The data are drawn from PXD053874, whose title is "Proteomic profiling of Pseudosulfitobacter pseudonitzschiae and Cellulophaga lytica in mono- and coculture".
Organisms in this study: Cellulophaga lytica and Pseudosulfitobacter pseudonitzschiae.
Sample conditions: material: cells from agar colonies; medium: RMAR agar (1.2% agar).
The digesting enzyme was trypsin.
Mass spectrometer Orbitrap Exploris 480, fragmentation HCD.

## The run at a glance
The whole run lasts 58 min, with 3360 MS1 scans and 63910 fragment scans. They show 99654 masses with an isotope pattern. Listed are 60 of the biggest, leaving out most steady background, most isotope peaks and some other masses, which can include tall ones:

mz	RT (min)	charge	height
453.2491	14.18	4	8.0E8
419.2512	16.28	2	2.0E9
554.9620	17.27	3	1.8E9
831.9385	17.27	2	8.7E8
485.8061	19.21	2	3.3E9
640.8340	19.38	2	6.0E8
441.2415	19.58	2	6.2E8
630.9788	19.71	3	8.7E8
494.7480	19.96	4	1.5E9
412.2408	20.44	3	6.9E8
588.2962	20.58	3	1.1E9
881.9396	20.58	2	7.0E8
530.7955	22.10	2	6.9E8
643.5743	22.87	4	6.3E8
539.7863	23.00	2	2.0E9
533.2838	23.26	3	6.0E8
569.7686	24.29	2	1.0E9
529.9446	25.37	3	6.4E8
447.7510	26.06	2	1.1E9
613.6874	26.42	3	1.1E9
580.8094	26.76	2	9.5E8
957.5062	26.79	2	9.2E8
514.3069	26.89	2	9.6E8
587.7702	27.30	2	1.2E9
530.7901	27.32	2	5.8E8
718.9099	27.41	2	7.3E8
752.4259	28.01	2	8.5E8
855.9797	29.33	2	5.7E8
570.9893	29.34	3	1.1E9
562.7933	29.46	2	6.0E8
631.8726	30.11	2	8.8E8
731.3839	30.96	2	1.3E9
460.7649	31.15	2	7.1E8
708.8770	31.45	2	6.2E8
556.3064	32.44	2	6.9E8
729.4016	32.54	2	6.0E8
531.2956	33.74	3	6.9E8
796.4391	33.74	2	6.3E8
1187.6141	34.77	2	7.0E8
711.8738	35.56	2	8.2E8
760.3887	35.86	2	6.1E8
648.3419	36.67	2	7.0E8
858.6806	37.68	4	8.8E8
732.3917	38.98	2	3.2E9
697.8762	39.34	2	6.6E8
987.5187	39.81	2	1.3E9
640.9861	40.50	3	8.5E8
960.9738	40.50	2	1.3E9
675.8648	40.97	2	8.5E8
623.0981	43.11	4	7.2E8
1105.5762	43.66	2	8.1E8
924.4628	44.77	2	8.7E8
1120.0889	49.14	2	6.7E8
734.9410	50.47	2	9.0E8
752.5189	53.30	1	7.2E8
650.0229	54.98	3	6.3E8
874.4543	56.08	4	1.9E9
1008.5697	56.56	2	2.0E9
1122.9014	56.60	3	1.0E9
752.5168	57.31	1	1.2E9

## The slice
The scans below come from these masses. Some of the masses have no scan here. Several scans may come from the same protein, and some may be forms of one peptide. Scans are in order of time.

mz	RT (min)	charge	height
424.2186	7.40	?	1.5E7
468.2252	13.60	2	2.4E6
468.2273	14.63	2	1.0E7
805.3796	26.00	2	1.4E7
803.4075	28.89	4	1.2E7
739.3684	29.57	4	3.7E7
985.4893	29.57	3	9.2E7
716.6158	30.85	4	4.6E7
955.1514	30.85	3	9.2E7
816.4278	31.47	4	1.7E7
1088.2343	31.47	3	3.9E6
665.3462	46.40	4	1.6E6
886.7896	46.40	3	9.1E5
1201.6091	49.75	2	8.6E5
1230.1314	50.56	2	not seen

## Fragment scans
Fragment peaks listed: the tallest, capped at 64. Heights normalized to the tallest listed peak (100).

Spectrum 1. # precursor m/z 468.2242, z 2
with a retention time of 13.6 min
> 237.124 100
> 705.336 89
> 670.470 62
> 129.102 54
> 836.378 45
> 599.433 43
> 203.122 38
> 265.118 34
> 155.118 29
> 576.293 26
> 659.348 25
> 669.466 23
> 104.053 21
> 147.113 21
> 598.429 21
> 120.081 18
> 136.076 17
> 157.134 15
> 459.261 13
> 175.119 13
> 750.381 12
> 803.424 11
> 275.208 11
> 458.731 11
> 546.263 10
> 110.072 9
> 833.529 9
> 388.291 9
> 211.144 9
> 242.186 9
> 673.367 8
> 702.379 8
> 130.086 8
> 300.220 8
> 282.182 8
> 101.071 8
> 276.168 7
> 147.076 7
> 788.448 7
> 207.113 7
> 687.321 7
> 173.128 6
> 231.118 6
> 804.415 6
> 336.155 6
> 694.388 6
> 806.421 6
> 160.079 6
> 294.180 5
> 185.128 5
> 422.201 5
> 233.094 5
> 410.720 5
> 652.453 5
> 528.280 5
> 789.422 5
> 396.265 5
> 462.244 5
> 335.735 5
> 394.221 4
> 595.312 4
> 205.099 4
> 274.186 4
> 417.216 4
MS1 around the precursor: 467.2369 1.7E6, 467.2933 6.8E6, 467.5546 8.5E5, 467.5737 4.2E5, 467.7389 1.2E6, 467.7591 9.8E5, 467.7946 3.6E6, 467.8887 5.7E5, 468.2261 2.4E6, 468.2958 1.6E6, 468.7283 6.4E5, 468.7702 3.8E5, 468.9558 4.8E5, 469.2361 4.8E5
Sequences that fit:
1. VMENC[+71.0371]LR, fairly confident, 90%
Peak assignments:
  104.053 Imm-M
  175.119 y1
  203.122 a2
  231.118 b2
  576.293 y4
  687.321 y5-H2O
  705.336 y5
  836.378 y6
Another precursor seems to contribute: TYAPIIKK, charge 2, m/z 467.29; its peaks: y1 147.113, b2 265.118, y2 275.208, b3 336.155, y3 388.291, y5 598.429, y6 669.466

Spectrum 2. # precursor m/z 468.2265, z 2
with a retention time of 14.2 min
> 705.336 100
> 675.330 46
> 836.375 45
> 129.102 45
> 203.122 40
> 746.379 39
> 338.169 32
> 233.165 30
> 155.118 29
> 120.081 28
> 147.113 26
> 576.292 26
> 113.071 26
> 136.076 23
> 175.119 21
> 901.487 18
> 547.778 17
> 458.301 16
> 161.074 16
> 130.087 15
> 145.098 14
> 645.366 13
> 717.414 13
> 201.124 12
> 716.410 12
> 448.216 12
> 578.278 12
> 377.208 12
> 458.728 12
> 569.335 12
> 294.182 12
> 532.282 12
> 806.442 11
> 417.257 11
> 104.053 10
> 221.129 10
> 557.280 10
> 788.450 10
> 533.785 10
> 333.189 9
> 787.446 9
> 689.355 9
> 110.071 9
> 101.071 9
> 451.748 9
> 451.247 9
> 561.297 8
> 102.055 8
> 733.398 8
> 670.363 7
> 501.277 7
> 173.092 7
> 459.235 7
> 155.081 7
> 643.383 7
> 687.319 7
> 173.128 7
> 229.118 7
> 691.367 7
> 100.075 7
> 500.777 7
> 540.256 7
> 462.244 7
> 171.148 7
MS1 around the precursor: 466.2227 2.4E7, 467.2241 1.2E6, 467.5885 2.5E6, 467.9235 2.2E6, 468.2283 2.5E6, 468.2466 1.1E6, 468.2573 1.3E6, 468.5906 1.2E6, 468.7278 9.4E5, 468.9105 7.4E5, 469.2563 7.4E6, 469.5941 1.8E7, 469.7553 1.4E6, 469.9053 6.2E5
The same precursor as scan 1. Shared peaks include scan 1's y1, y4, y5 and y6.
Sequences that fit:
1. VMENC[+71.0371]LR, fairly confident, 90%
Peak assignments:
  102.055 Imm-E
  104.053 Imm-M
  175.119 y1
  203.122 a2
  462.244 y3
  576.292 y4
  687.319 y5-H2O
  705.336 y5
  836.375 y6
Another precursor seems to contribute: ATEVVNAAIDNKR, charge 3, m/z 467.59; its peaks: b2 173.092, y3 417.257, y4 532.282, y5 645.366, y6 716.410, y7 787.446, y8 901.487

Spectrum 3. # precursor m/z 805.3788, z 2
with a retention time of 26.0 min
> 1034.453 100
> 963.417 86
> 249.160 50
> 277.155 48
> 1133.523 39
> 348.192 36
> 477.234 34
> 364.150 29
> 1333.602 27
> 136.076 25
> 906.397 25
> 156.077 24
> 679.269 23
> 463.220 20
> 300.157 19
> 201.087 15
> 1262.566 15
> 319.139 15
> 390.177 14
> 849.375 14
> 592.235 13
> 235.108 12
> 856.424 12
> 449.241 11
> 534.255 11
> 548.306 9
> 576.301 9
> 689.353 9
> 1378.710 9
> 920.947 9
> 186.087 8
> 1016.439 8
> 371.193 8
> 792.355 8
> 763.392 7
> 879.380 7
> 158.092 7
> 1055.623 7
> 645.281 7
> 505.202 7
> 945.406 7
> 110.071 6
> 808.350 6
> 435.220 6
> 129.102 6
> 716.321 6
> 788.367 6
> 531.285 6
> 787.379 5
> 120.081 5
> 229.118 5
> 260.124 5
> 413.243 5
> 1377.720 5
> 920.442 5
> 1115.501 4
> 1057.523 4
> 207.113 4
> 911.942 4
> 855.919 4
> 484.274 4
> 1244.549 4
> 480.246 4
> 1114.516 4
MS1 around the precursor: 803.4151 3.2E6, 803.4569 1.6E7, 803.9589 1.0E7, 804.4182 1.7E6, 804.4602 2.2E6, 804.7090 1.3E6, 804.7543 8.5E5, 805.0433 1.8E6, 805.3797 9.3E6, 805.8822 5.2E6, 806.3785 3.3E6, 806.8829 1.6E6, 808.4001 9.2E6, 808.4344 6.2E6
Sequences that fit:
1. IYAEVAGGGLSSDAYH, confident, 99%
Peak assignments:
  110.071 Imm-H
  136.076 Imm-Y
  156.077 y1
  186.087 int. AGG
  201.087 int. AE
  207.113 int. YA-CO
  229.118 int. EV
  235.108 int. YA
  249.160 a2
  277.155 b2
  300.157 int. AEV
  319.139 y2
  348.192 b3
  364.150 int. YAE
  371.193 int. AEVA
  390.177 y3
  449.241 a4
  463.220 int. YAEV
  477.234 b4
  505.202 y4
  548.306 a5
  576.301 b5
  592.235 y5
  679.269 y6
  792.355 y7
  849.375 y8
  906.397 y9
  945.406 y10-H2O
  963.417 y10
  1016.439 y11-H2O
  1034.453 y11
  1133.523 y12
  1244.549 y13-H2O
  1262.566 y13
  1333.602 y14

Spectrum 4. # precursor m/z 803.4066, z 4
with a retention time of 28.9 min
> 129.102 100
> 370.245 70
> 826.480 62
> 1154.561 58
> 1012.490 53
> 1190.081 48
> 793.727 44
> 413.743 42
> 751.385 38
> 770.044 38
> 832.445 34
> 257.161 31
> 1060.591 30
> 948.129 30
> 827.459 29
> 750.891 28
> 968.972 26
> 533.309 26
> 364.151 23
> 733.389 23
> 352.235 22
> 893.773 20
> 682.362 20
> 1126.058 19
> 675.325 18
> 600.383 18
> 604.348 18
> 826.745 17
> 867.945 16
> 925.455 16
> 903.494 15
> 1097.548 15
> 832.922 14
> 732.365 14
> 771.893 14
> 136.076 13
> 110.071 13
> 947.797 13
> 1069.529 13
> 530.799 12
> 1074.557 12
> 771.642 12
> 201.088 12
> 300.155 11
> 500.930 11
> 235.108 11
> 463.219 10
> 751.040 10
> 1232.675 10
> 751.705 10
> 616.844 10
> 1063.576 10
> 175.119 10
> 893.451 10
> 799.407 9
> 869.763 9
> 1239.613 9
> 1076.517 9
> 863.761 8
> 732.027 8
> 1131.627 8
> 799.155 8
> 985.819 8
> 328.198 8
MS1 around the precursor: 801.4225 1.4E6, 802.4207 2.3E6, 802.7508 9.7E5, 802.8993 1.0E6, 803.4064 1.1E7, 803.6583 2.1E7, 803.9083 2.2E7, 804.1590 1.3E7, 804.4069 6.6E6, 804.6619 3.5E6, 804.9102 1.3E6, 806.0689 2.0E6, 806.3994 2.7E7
Sequences that fit:
1. GAKIYAEVAGGGLSSDAYHMTAPHPEGIGVVR, confident, 99%
Peak assignments:
  110.071 Imm-H
  136.076 Imm-Y
  175.119 y1
  201.088 int. AE
  235.108 int. YA
  257.161 b3
  300.155 int. AEV
  352.235 b4-H2O
  364.151 int. YAE
  370.245 b4
  413.743 y8++
  463.219 int. YAEV
  500.930 y14+++
  530.799 y10++
  533.309 b5
  600.383 y6
  604.348 b6
  616.844 y12++
  675.325 y19+++
  682.362 y13++
  732.027 y21+++
  732.365 y21+++ 13C
  733.389 b7
  750.891 y14++
  751.040 y22+++
  751.385 y14++ 13C
  770.044 y23+++
  793.727 y24+++
  799.155 precursor-NH3++++
  799.407 precursor-NH3++++ 13C
  826.480 y8
  826.745 y25+++
  867.945 y16++
  869.763 y26+++
  903.494 b9
  925.455 y17++
  947.797 y28+++
  948.129 y28+++ 13C
  968.972 y18++
  1012.490 y19++
  1060.591 y10
  1074.557 b12
  1097.548 y21++
  1126.058 y22++
  1131.627 y11
  1154.561 y23++
  1190.081 y24++
  1232.675 y12
  1239.613 y25++

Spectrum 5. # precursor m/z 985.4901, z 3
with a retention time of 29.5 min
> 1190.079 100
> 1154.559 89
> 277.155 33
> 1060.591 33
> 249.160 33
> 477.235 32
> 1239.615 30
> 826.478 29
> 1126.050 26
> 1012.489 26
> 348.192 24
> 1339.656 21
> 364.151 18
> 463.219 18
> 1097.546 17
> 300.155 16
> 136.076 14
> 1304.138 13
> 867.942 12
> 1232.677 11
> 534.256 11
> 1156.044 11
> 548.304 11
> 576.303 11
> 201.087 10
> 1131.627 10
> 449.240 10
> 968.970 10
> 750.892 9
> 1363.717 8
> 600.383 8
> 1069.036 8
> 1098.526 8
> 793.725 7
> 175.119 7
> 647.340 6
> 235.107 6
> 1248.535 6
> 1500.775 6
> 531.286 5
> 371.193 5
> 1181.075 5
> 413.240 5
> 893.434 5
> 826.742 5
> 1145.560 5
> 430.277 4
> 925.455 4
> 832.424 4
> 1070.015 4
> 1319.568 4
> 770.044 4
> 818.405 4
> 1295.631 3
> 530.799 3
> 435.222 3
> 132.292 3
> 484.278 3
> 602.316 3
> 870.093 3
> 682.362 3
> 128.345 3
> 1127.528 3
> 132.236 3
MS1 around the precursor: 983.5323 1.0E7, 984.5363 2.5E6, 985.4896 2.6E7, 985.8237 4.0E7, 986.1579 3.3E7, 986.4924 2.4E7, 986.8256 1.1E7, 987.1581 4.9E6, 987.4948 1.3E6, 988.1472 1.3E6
Relative to scan 4, this peptide measures about 256.15 Da lighter. Shared peaks include scan 4's y17++, y18++, y19++, y21++, y22++, y23++, y24++ and y25++. Shifted by that mass: scan 4's b5 to 277.155 (b2 here), b6 to 348.192 (b3 here), b7 to 477.235 (b4 here), b9 to 647.340 (b6 here), b12 to 818.405 (b9 here).
Sequences that fit:
1. IYAEVAGGGLSSDAYHMTAPHPEGIGVVR, confident, 99%
Peak assignments:
  136.076 Imm-Y
  175.119 y1
  201.087 int. AE
  235.107 int. YA
  249.160 a2
  277.155 b2
  300.155 int. AEV
  348.192 b3
  364.151 int. YAE
  371.193 int. AEVA
  430.277 y4
  449.240 a4
  463.219 int. YAEV
  477.235 b4
  530.799 y10++
  548.304 a5
  576.303 b5
  600.383 y6
  647.340 b6
  682.362 y13++
  750.892 y14++
  818.405 b9
  826.478 y8
  832.424 y15++
  867.942 y16++
  893.434 y27+++
  925.455 y17++
  968.970 y18++
  1012.489 y19++
  1060.591 y10
  1069.036 y20++
  1097.546 y21++
  1126.050 y22++
  1131.627 y11
  1145.560 y23-H2O++
  1154.559 y23++
  1181.075 y24-H2O++
  1190.079 y24++
  1232.677 y12
  1239.615 y25++
  1295.631 y26-NH3++
  1304.138 y26++
  1339.656 y27++
  1363.717 y13
  1500.775 y14

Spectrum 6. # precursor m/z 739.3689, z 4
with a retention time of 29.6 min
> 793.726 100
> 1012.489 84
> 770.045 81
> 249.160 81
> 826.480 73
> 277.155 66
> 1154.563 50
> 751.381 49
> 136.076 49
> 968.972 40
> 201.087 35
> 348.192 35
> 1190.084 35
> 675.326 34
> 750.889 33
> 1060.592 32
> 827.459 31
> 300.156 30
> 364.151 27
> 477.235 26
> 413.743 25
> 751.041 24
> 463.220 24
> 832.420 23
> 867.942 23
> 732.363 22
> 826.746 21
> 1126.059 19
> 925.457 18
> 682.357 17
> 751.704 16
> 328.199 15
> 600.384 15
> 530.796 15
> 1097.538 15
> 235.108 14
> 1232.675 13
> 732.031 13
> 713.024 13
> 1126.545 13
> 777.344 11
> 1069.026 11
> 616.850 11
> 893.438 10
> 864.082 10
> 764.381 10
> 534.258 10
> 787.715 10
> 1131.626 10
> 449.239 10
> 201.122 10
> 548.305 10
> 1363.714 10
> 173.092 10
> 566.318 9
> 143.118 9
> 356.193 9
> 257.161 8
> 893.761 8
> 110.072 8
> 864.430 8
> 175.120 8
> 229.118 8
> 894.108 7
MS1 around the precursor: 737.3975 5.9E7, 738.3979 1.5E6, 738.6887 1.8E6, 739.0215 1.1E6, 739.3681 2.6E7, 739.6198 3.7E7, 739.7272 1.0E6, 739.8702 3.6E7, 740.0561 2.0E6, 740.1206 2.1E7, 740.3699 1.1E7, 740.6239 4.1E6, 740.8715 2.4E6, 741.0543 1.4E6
The same neutral mass as scan 5, in a different charge state and at about the same time. Shared peaks include scan 5's y18++, y19++, y20++, y21++, y22++, y23++, y24++ and y27+++.
Sequences that fit:
1. IYAEVAGGGLSSDAYHMTAPHPEGIGVVR, confident, 99%
Peak assignments:
  110.072 Imm-H
  136.076 Imm-Y
  173.092 int. TA
  175.120 y1
  201.087 int. AE
  201.122 int. LS
  229.118 int. EV
  235.108 int. YA
  249.160 a2
  257.161 y2-NH3
  277.155 b2
  300.156 int. AEV
  348.192 b3
  364.151 int. YAE
  413.743 y8++
  449.239 a4
  463.220 int. YAEV
  477.235 b4
  530.796 y10++
  566.318 y11++
  600.384 y6
  616.850 y12++
  675.326 y19+++
  682.357 y13++
  713.024 y20+++
  732.031 y21+++
  732.363 y21+++ 13C
  750.889 y14++
  751.041 y22+++
  751.381 y22+++ 13C
  770.045 y23+++
  793.726 y24+++
  826.480 y8
  826.746 y25+++
  832.420 y15++
  867.942 y16++
  893.438 y27+++
  925.457 y17++
  968.972 y18++
  1012.489 y19++
  1060.592 y10
  1069.026 y20++
  1097.538 y21++
  1126.059 y22++
  1131.626 y11
  1154.563 y23++
  1190.084 y24++
  1232.675 y12
  1363.714 y13

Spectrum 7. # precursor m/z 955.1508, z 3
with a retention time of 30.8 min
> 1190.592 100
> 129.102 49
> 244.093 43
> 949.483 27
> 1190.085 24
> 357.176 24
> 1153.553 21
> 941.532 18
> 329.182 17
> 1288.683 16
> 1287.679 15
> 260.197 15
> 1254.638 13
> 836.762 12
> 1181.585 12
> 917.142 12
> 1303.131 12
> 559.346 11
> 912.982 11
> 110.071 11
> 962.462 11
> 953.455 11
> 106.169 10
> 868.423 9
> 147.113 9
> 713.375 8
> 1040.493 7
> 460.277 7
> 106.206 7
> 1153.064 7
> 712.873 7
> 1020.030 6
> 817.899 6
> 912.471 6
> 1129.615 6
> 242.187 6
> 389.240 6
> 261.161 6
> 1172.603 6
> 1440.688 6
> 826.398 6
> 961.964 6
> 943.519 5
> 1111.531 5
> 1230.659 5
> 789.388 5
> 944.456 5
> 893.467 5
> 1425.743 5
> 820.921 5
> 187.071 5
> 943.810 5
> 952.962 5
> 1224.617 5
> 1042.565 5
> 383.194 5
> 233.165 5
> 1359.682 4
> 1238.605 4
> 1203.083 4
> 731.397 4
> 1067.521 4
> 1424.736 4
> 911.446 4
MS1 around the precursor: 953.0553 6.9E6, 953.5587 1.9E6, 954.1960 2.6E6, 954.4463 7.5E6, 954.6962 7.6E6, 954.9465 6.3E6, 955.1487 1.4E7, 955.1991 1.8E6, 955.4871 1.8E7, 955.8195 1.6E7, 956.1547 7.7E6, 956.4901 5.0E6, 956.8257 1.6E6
Sequences that fit:
1. DAGLKPEDVDAINTHGTSTPLGDVAELK, confident, 99%
Peak assignments:
  110.071 Imm-H
  129.102 y1-H2O
  147.113 y1
  187.071 b2
  242.187 y2-H2O
  244.093 b3
  260.197 y2
  329.182 y6-NH3++
  357.176 b4
  383.194 int. PLGD
  389.240 y3
  460.277 y4
  559.346 y5
  712.873 y14++
  713.375 y7-H2O
  731.397 y7
  826.398 b8
  911.446 b18++
  912.471 y18++
  941.532 y9
  949.483 precursor-NH3+++
  952.962 b19-H2O++
  953.455 b19-NH3++
  961.964 b19++
  962.462 b19++ 13C
  1040.493 b10
  1042.565 y10
  1111.531 b11
  1129.615 y11
  1153.064 b23++
  1181.585 y23-NH3++
  1190.085 y23++
  1224.617 b12
  1230.659 y12
  1287.679 y13
  1288.683 y13 13C
  1424.736 y14
  1425.743 y14 13C

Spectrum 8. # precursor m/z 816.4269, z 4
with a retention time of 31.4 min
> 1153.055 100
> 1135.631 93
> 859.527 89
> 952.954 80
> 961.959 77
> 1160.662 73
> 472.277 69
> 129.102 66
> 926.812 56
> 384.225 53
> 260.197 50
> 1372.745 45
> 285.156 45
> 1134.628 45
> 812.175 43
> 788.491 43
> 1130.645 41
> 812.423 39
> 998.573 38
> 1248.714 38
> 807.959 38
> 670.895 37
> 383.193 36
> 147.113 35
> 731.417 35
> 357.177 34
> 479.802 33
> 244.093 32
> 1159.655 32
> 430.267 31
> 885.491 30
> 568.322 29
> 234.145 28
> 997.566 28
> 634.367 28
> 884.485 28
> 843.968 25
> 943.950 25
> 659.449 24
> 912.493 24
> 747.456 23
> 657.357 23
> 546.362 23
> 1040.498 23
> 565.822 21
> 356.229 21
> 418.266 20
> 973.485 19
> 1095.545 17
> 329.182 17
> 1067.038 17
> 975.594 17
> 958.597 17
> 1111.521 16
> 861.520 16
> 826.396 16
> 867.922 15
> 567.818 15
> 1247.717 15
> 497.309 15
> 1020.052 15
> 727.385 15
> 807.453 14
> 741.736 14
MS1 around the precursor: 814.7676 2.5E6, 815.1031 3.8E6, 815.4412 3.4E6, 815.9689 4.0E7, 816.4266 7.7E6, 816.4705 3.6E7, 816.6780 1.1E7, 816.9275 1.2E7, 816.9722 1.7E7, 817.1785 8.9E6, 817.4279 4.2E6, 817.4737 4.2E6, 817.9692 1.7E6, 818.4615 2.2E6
Relative to scan 7, the neutral mass is about 399.25 Da heavier. Recurring here: scan 7's b3, b4, b8, b10, b11, b19++, b23++ and y1. Shifted by that mass: scan 7's y2 to 659.449 (y6 here), y3 to 788.491 (y7 here), y4 to 859.527 (y8 here), y5 to 958.597 (y9 here), y7 to 1130.645 (y11 here).
Sequences that fit:
1. DAGLKPEDVDAINTHGTSTPLGDVAELKAISK, confident, 99%
Peak assignments:
  129.102 y1-H2O
  147.113 y1
  234.145 y2
  244.093 b3
  329.182 a4
  357.177 b4
  383.193 int. PLGD
  418.266 y4
  430.267 y8++
  479.802 y9++
  546.362 y5
  565.822 y11++
  659.449 y6
  670.895 y13++
  741.736 y22+++
  788.491 y7
  812.175 precursor-NH3++++
  812.423 precursor-NH3++++ 13C
  826.396 b8
  843.968 y17++
  859.527 y8
  867.922 b17++
  912.493 y18++
  926.812 y27+++
  952.954 b19-H2O++
  958.597 y9
  961.959 b19++
  1020.052 y20++
  1040.498 b10
  1067.038 b21++
  1095.545 b22++
  1111.521 b11
  1130.645 y11
  1153.055 b23++

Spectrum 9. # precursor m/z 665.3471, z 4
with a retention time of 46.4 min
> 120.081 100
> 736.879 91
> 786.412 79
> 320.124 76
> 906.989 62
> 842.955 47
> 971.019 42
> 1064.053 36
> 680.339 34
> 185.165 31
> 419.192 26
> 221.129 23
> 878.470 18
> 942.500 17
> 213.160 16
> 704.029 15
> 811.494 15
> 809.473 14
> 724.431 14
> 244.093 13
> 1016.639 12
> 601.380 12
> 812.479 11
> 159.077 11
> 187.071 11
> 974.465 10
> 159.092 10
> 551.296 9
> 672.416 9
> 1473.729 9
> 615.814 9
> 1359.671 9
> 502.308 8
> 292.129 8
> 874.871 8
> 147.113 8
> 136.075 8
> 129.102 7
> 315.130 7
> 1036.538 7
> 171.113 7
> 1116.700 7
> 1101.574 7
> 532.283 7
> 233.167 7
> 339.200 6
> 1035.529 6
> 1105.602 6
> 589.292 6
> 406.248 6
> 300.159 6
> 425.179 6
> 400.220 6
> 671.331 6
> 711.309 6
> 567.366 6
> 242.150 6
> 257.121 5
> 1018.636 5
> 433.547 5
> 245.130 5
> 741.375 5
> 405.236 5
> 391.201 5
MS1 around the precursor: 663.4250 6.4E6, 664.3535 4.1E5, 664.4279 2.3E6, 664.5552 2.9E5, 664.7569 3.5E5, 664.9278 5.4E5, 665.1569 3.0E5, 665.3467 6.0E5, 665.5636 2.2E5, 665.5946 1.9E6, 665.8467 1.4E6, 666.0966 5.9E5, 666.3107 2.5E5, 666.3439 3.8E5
Sequences that fit:
1. DGFVLGEGAGALVLEEYEHAVARGAK, confident, 99%
Peak assignments:
  120.081 Imm-F
  129.102 y1-H2O
  136.075 Imm-Y
  147.113 y1
  159.077 int. GE-CO
  171.113 int. LG
  185.165 int. VL-CO
  187.071 int. GE
  213.160 int. VL
  242.150 int. GAL
  244.093 int. GEG
  292.129 a3
  315.130 int. GEGA
  320.124 b3
  391.201 a4
  405.236 y8++
  419.192 b4
  502.308 y5
  532.283 b5
  551.296 y10++
  589.292 b6
  601.380 y6
  615.814 y11++
  671.331 y12-H2O++
  672.416 y7
  680.339 y12++
  736.879 y13++
  786.412 y14++
  809.473 y8
  842.955 y15++
  878.470 y16++
  906.989 y17++
  942.500 y18++
  971.019 y19++
  974.465 b11
  1035.529 y20++
  1064.053 y21++
  1101.574 y10
  1359.671 y12

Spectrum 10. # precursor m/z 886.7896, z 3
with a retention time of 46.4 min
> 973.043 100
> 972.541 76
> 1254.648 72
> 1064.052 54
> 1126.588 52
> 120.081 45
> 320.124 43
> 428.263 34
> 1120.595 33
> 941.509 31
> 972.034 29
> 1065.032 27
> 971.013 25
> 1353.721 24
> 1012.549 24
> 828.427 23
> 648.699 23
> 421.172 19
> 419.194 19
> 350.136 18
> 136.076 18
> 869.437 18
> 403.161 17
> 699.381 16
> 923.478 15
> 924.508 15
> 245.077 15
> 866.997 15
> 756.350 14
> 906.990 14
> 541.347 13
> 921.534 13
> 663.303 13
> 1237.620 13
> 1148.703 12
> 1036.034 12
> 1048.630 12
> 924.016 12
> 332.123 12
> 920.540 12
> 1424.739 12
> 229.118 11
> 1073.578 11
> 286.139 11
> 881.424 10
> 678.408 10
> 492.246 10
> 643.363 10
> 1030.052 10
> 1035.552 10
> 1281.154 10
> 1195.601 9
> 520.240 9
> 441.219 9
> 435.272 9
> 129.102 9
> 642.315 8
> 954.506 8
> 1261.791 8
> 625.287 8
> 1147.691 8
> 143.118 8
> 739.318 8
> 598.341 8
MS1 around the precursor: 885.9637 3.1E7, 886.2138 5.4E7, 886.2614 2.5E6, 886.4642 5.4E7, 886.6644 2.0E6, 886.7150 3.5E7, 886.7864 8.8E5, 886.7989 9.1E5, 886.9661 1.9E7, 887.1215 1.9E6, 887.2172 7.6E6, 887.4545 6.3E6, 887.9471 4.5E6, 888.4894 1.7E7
Same neutral mass as scan 9, in a different charge state and at about the same time. The peaks in common include scan 9's b3, b4, y17++, y19++, y20++ and y21++.
Sequences that fit:
1. DGFVLGEGAGALVLEEYEHAVARGAK, tentative, 60%
2. other, tentative, 40%
Peak assignments:
  120.081 Imm-F
  129.102 y1-H2O
  136.076 Imm-Y
  320.124 b3
  419.194 b4
  906.990 y17++
  971.013 y19++
  1035.552 y20++
  1064.052 y21++
  1120.595 y22++
Another precursor seems to contribute: EGYAVQNALETYFLR, charge 2, m/z 887.45; its peaks: b3 350.136, b4 421.172, y3 435.272, b5 520.240, y4 598.341, y6 828.427, y7 941.509, y8 1012.549, y10 1254.648, y11 1353.721

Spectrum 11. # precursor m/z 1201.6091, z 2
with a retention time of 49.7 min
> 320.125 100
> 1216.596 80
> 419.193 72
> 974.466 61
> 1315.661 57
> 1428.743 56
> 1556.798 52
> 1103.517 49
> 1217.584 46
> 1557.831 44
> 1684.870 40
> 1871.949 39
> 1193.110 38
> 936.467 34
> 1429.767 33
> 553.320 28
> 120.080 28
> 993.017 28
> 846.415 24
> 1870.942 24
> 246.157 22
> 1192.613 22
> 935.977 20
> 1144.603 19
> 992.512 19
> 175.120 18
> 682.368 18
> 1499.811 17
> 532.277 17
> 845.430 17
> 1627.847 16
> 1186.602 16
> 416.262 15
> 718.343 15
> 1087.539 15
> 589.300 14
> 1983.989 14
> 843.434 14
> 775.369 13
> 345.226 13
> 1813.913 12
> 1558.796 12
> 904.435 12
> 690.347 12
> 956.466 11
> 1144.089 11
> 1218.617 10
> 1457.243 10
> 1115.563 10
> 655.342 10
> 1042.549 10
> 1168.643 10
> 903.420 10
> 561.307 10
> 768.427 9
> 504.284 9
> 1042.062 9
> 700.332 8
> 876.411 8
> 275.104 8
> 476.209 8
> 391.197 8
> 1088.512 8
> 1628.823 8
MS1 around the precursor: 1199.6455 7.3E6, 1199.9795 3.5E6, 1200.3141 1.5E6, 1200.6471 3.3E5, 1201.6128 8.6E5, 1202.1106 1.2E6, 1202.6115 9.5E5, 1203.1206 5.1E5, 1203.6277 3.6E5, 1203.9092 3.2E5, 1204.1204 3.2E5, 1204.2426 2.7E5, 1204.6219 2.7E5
Against scan 9, this peptide measures about 256.16 Da lighter. Shared peaks include scan 9's b3, b4, b5, b6 and b11. Shifted by that mass: scan 9's y5 to 246.157 (y2 here), y6 to 345.226 (y3 here), y7 to 416.262 (y4 here), y8 to 553.320 (y5 here), y10 to 845.430 (y7 here).
Sequences that fit:
1. DGFVLGEGAGALVLEEYEHAVAR, confident, 99%
Peak assignments:
  120.080 Imm-F
  175.120 y1
  246.157 y2
  320.125 b3
  345.226 y3
  391.197 a4
  416.262 y4
  419.193 b4
  504.284 a5
  532.277 b5
  553.320 y5
  561.307 a6
  589.300 b6
  682.368 y6
  690.347 a7
  700.332 b7-H2O
  718.343 b7
  775.369 b8
  845.430 y7
  846.415 b9
  903.420 b10
  935.977 y18++
  956.466 y8-H2O
  974.466 b11
  992.512 y19++
  993.017 y19++ 13C
  1042.062 y20++
  1087.539 b12
  1103.517 y9
  1115.563 y21++
  1144.089 y22++
  1186.602 b13
  1192.613 precursor-H2O++
  1193.110 precursor-NH3++
  1216.596 y10
  1315.661 y11
  1428.743 b15
  1499.811 y13
  1556.798 y14
  1627.847 y15
  1684.870 y16
  1813.913 y17
  1870.942 y18
  1871.949 y18 13C
  1983.989 y19

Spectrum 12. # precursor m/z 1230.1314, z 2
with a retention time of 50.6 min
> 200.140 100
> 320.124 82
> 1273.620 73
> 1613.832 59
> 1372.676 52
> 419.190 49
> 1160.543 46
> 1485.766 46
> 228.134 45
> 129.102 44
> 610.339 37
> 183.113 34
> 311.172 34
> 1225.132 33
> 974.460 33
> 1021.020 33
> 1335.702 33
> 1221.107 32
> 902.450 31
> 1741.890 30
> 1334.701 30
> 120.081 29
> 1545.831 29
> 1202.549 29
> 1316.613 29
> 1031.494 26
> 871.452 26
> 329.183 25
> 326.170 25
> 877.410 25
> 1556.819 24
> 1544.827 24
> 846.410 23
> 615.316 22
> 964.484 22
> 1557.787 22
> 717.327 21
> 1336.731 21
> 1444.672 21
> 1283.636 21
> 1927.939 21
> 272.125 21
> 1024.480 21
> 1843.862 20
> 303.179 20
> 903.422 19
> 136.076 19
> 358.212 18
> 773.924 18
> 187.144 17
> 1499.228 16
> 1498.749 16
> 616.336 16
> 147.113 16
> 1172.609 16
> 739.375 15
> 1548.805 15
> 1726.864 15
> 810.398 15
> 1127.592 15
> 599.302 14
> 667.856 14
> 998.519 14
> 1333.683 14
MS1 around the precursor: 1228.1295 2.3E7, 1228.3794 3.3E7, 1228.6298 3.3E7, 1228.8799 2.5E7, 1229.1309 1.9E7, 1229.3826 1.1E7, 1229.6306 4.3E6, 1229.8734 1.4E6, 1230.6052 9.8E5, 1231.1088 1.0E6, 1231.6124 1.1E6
Relative to scan 11, this peptide measures about 57.04 Da heavier. The peaks in common include scan 11's b3, b4, b9, b10 and b11. Moved by the same mass: scan 11's y9 to 1160.543 (y10 here), y10 to 1273.620 (y11 here), y11 to 1372.676 (y12 here), y14 to 1613.832 (y15 here), y16 to 1741.890 (y17 here).
Sequences that fit:
1. DGFVLGEGAGALVLEEYEHAVARG, fairly confident, 90%
Peak assignments:
  120.081 Imm-F
  136.076 Imm-Y
  303.179 y3
  320.124 b3
  419.190 b4
  610.339 y6
  739.375 y7
  846.410 b9
  871.452 y17++
  902.450 y8
  903.422 b10
  964.484 y19++
  974.460 b11
  1021.020 y20++
  1031.494 y9
  1160.543 y10
  1172.609 y23++
  1221.107 precursor-H2O++
  1273.620 y11
  1372.676 y12
  1485.766 y13
  1556.819 y14
  1557.787 b16
  1613.832 y15
  1741.890 y17
  1927.939 y19

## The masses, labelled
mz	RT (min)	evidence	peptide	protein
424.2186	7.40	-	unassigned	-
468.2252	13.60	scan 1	VMENC[+71.0371]LR	3-oxoacyl-[acyl-carrier-protein] synthase 2 (F0RGQ2)
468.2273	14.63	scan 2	VMENC[+71.0371]LR	3-oxoacyl-[acyl-carrier-protein] synthase 2 (F0RGQ2)
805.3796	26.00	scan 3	IYAEVAGGGLSSDAYH	3-oxoacyl-[acyl-carrier-protein] synthase 2 (F0RGQ2)
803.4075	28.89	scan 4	GAKIYAEVAGGGLSSDAYHMTAPHPEGIGVVR	3-oxoacyl-[acyl-carrier-protein] synthase 2 (F0RGQ2)
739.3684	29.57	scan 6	IYAEVAGGGLSSDAYHMTAPHPEGIGVVR	3-oxoacyl-[acyl-carrier-protein] synthase 2 (F0RGQ2)
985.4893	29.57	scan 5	IYAEVAGGGLSSDAYHMTAPHPEGIGVVR	3-oxoacyl-[acyl-carrier-protein] synthase 2 (F0RGQ2)
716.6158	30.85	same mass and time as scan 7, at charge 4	DAGLKPEDVDAINTHGTSTPLGDVAELK	3-oxoacyl-[acyl-carrier-protein] synthase 2 (F0RGQ2)
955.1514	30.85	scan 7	DAGLKPEDVDAINTHGTSTPLGDVAELK	3-oxoacyl-[acyl-carrier-protein] synthase 2 (F0RGQ2)
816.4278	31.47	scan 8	DAGLKPEDVDAINTHGTSTPLGDVAELKAISK	3-oxoacyl-[acyl-carrier-protein] synthase 2 (F0RGQ2)
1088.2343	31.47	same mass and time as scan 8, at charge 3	DAGLKPEDVDAINTHGTSTPLGDVAELKAISK	3-oxoacyl-[acyl-carrier-protein] synthase 2 (F0RGQ2)
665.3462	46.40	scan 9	DGFVLGEGAGALVLEEYEHAVARGAK	3-oxoacyl-[acyl-carrier-protein] synthase 2 (F0RGQ2)
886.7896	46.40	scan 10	DGFVLGEGAGALVLEEYEHAVARGAK (uncertain)	3-oxoacyl-[acyl-carrier-protein] synthase 2 (F0RGQ2), if the peptide is right
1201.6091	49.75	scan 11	DGFVLGEGAGALVLEEYEHAVAR	3-oxoacyl-[acyl-carrier-protein] synthase 2 (F0RGQ2)
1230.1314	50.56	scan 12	DGFVLGEGAGALVLEEYEHAVARG	3-oxoacyl-[acyl-carrier-protein] synthase 2 (F0RGQ2)

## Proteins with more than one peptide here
- Scans 1, 2, 3, 4, 5, 6, 7, 8, 9, 11 and 12: 9 peptides of 3-oxoacyl-[acyl-carrier-protein] synthase 2 (Celly_1253, F0RGQ2). These scans cover residues 229-322 of its 416 residues. Scan 10 may belong here too.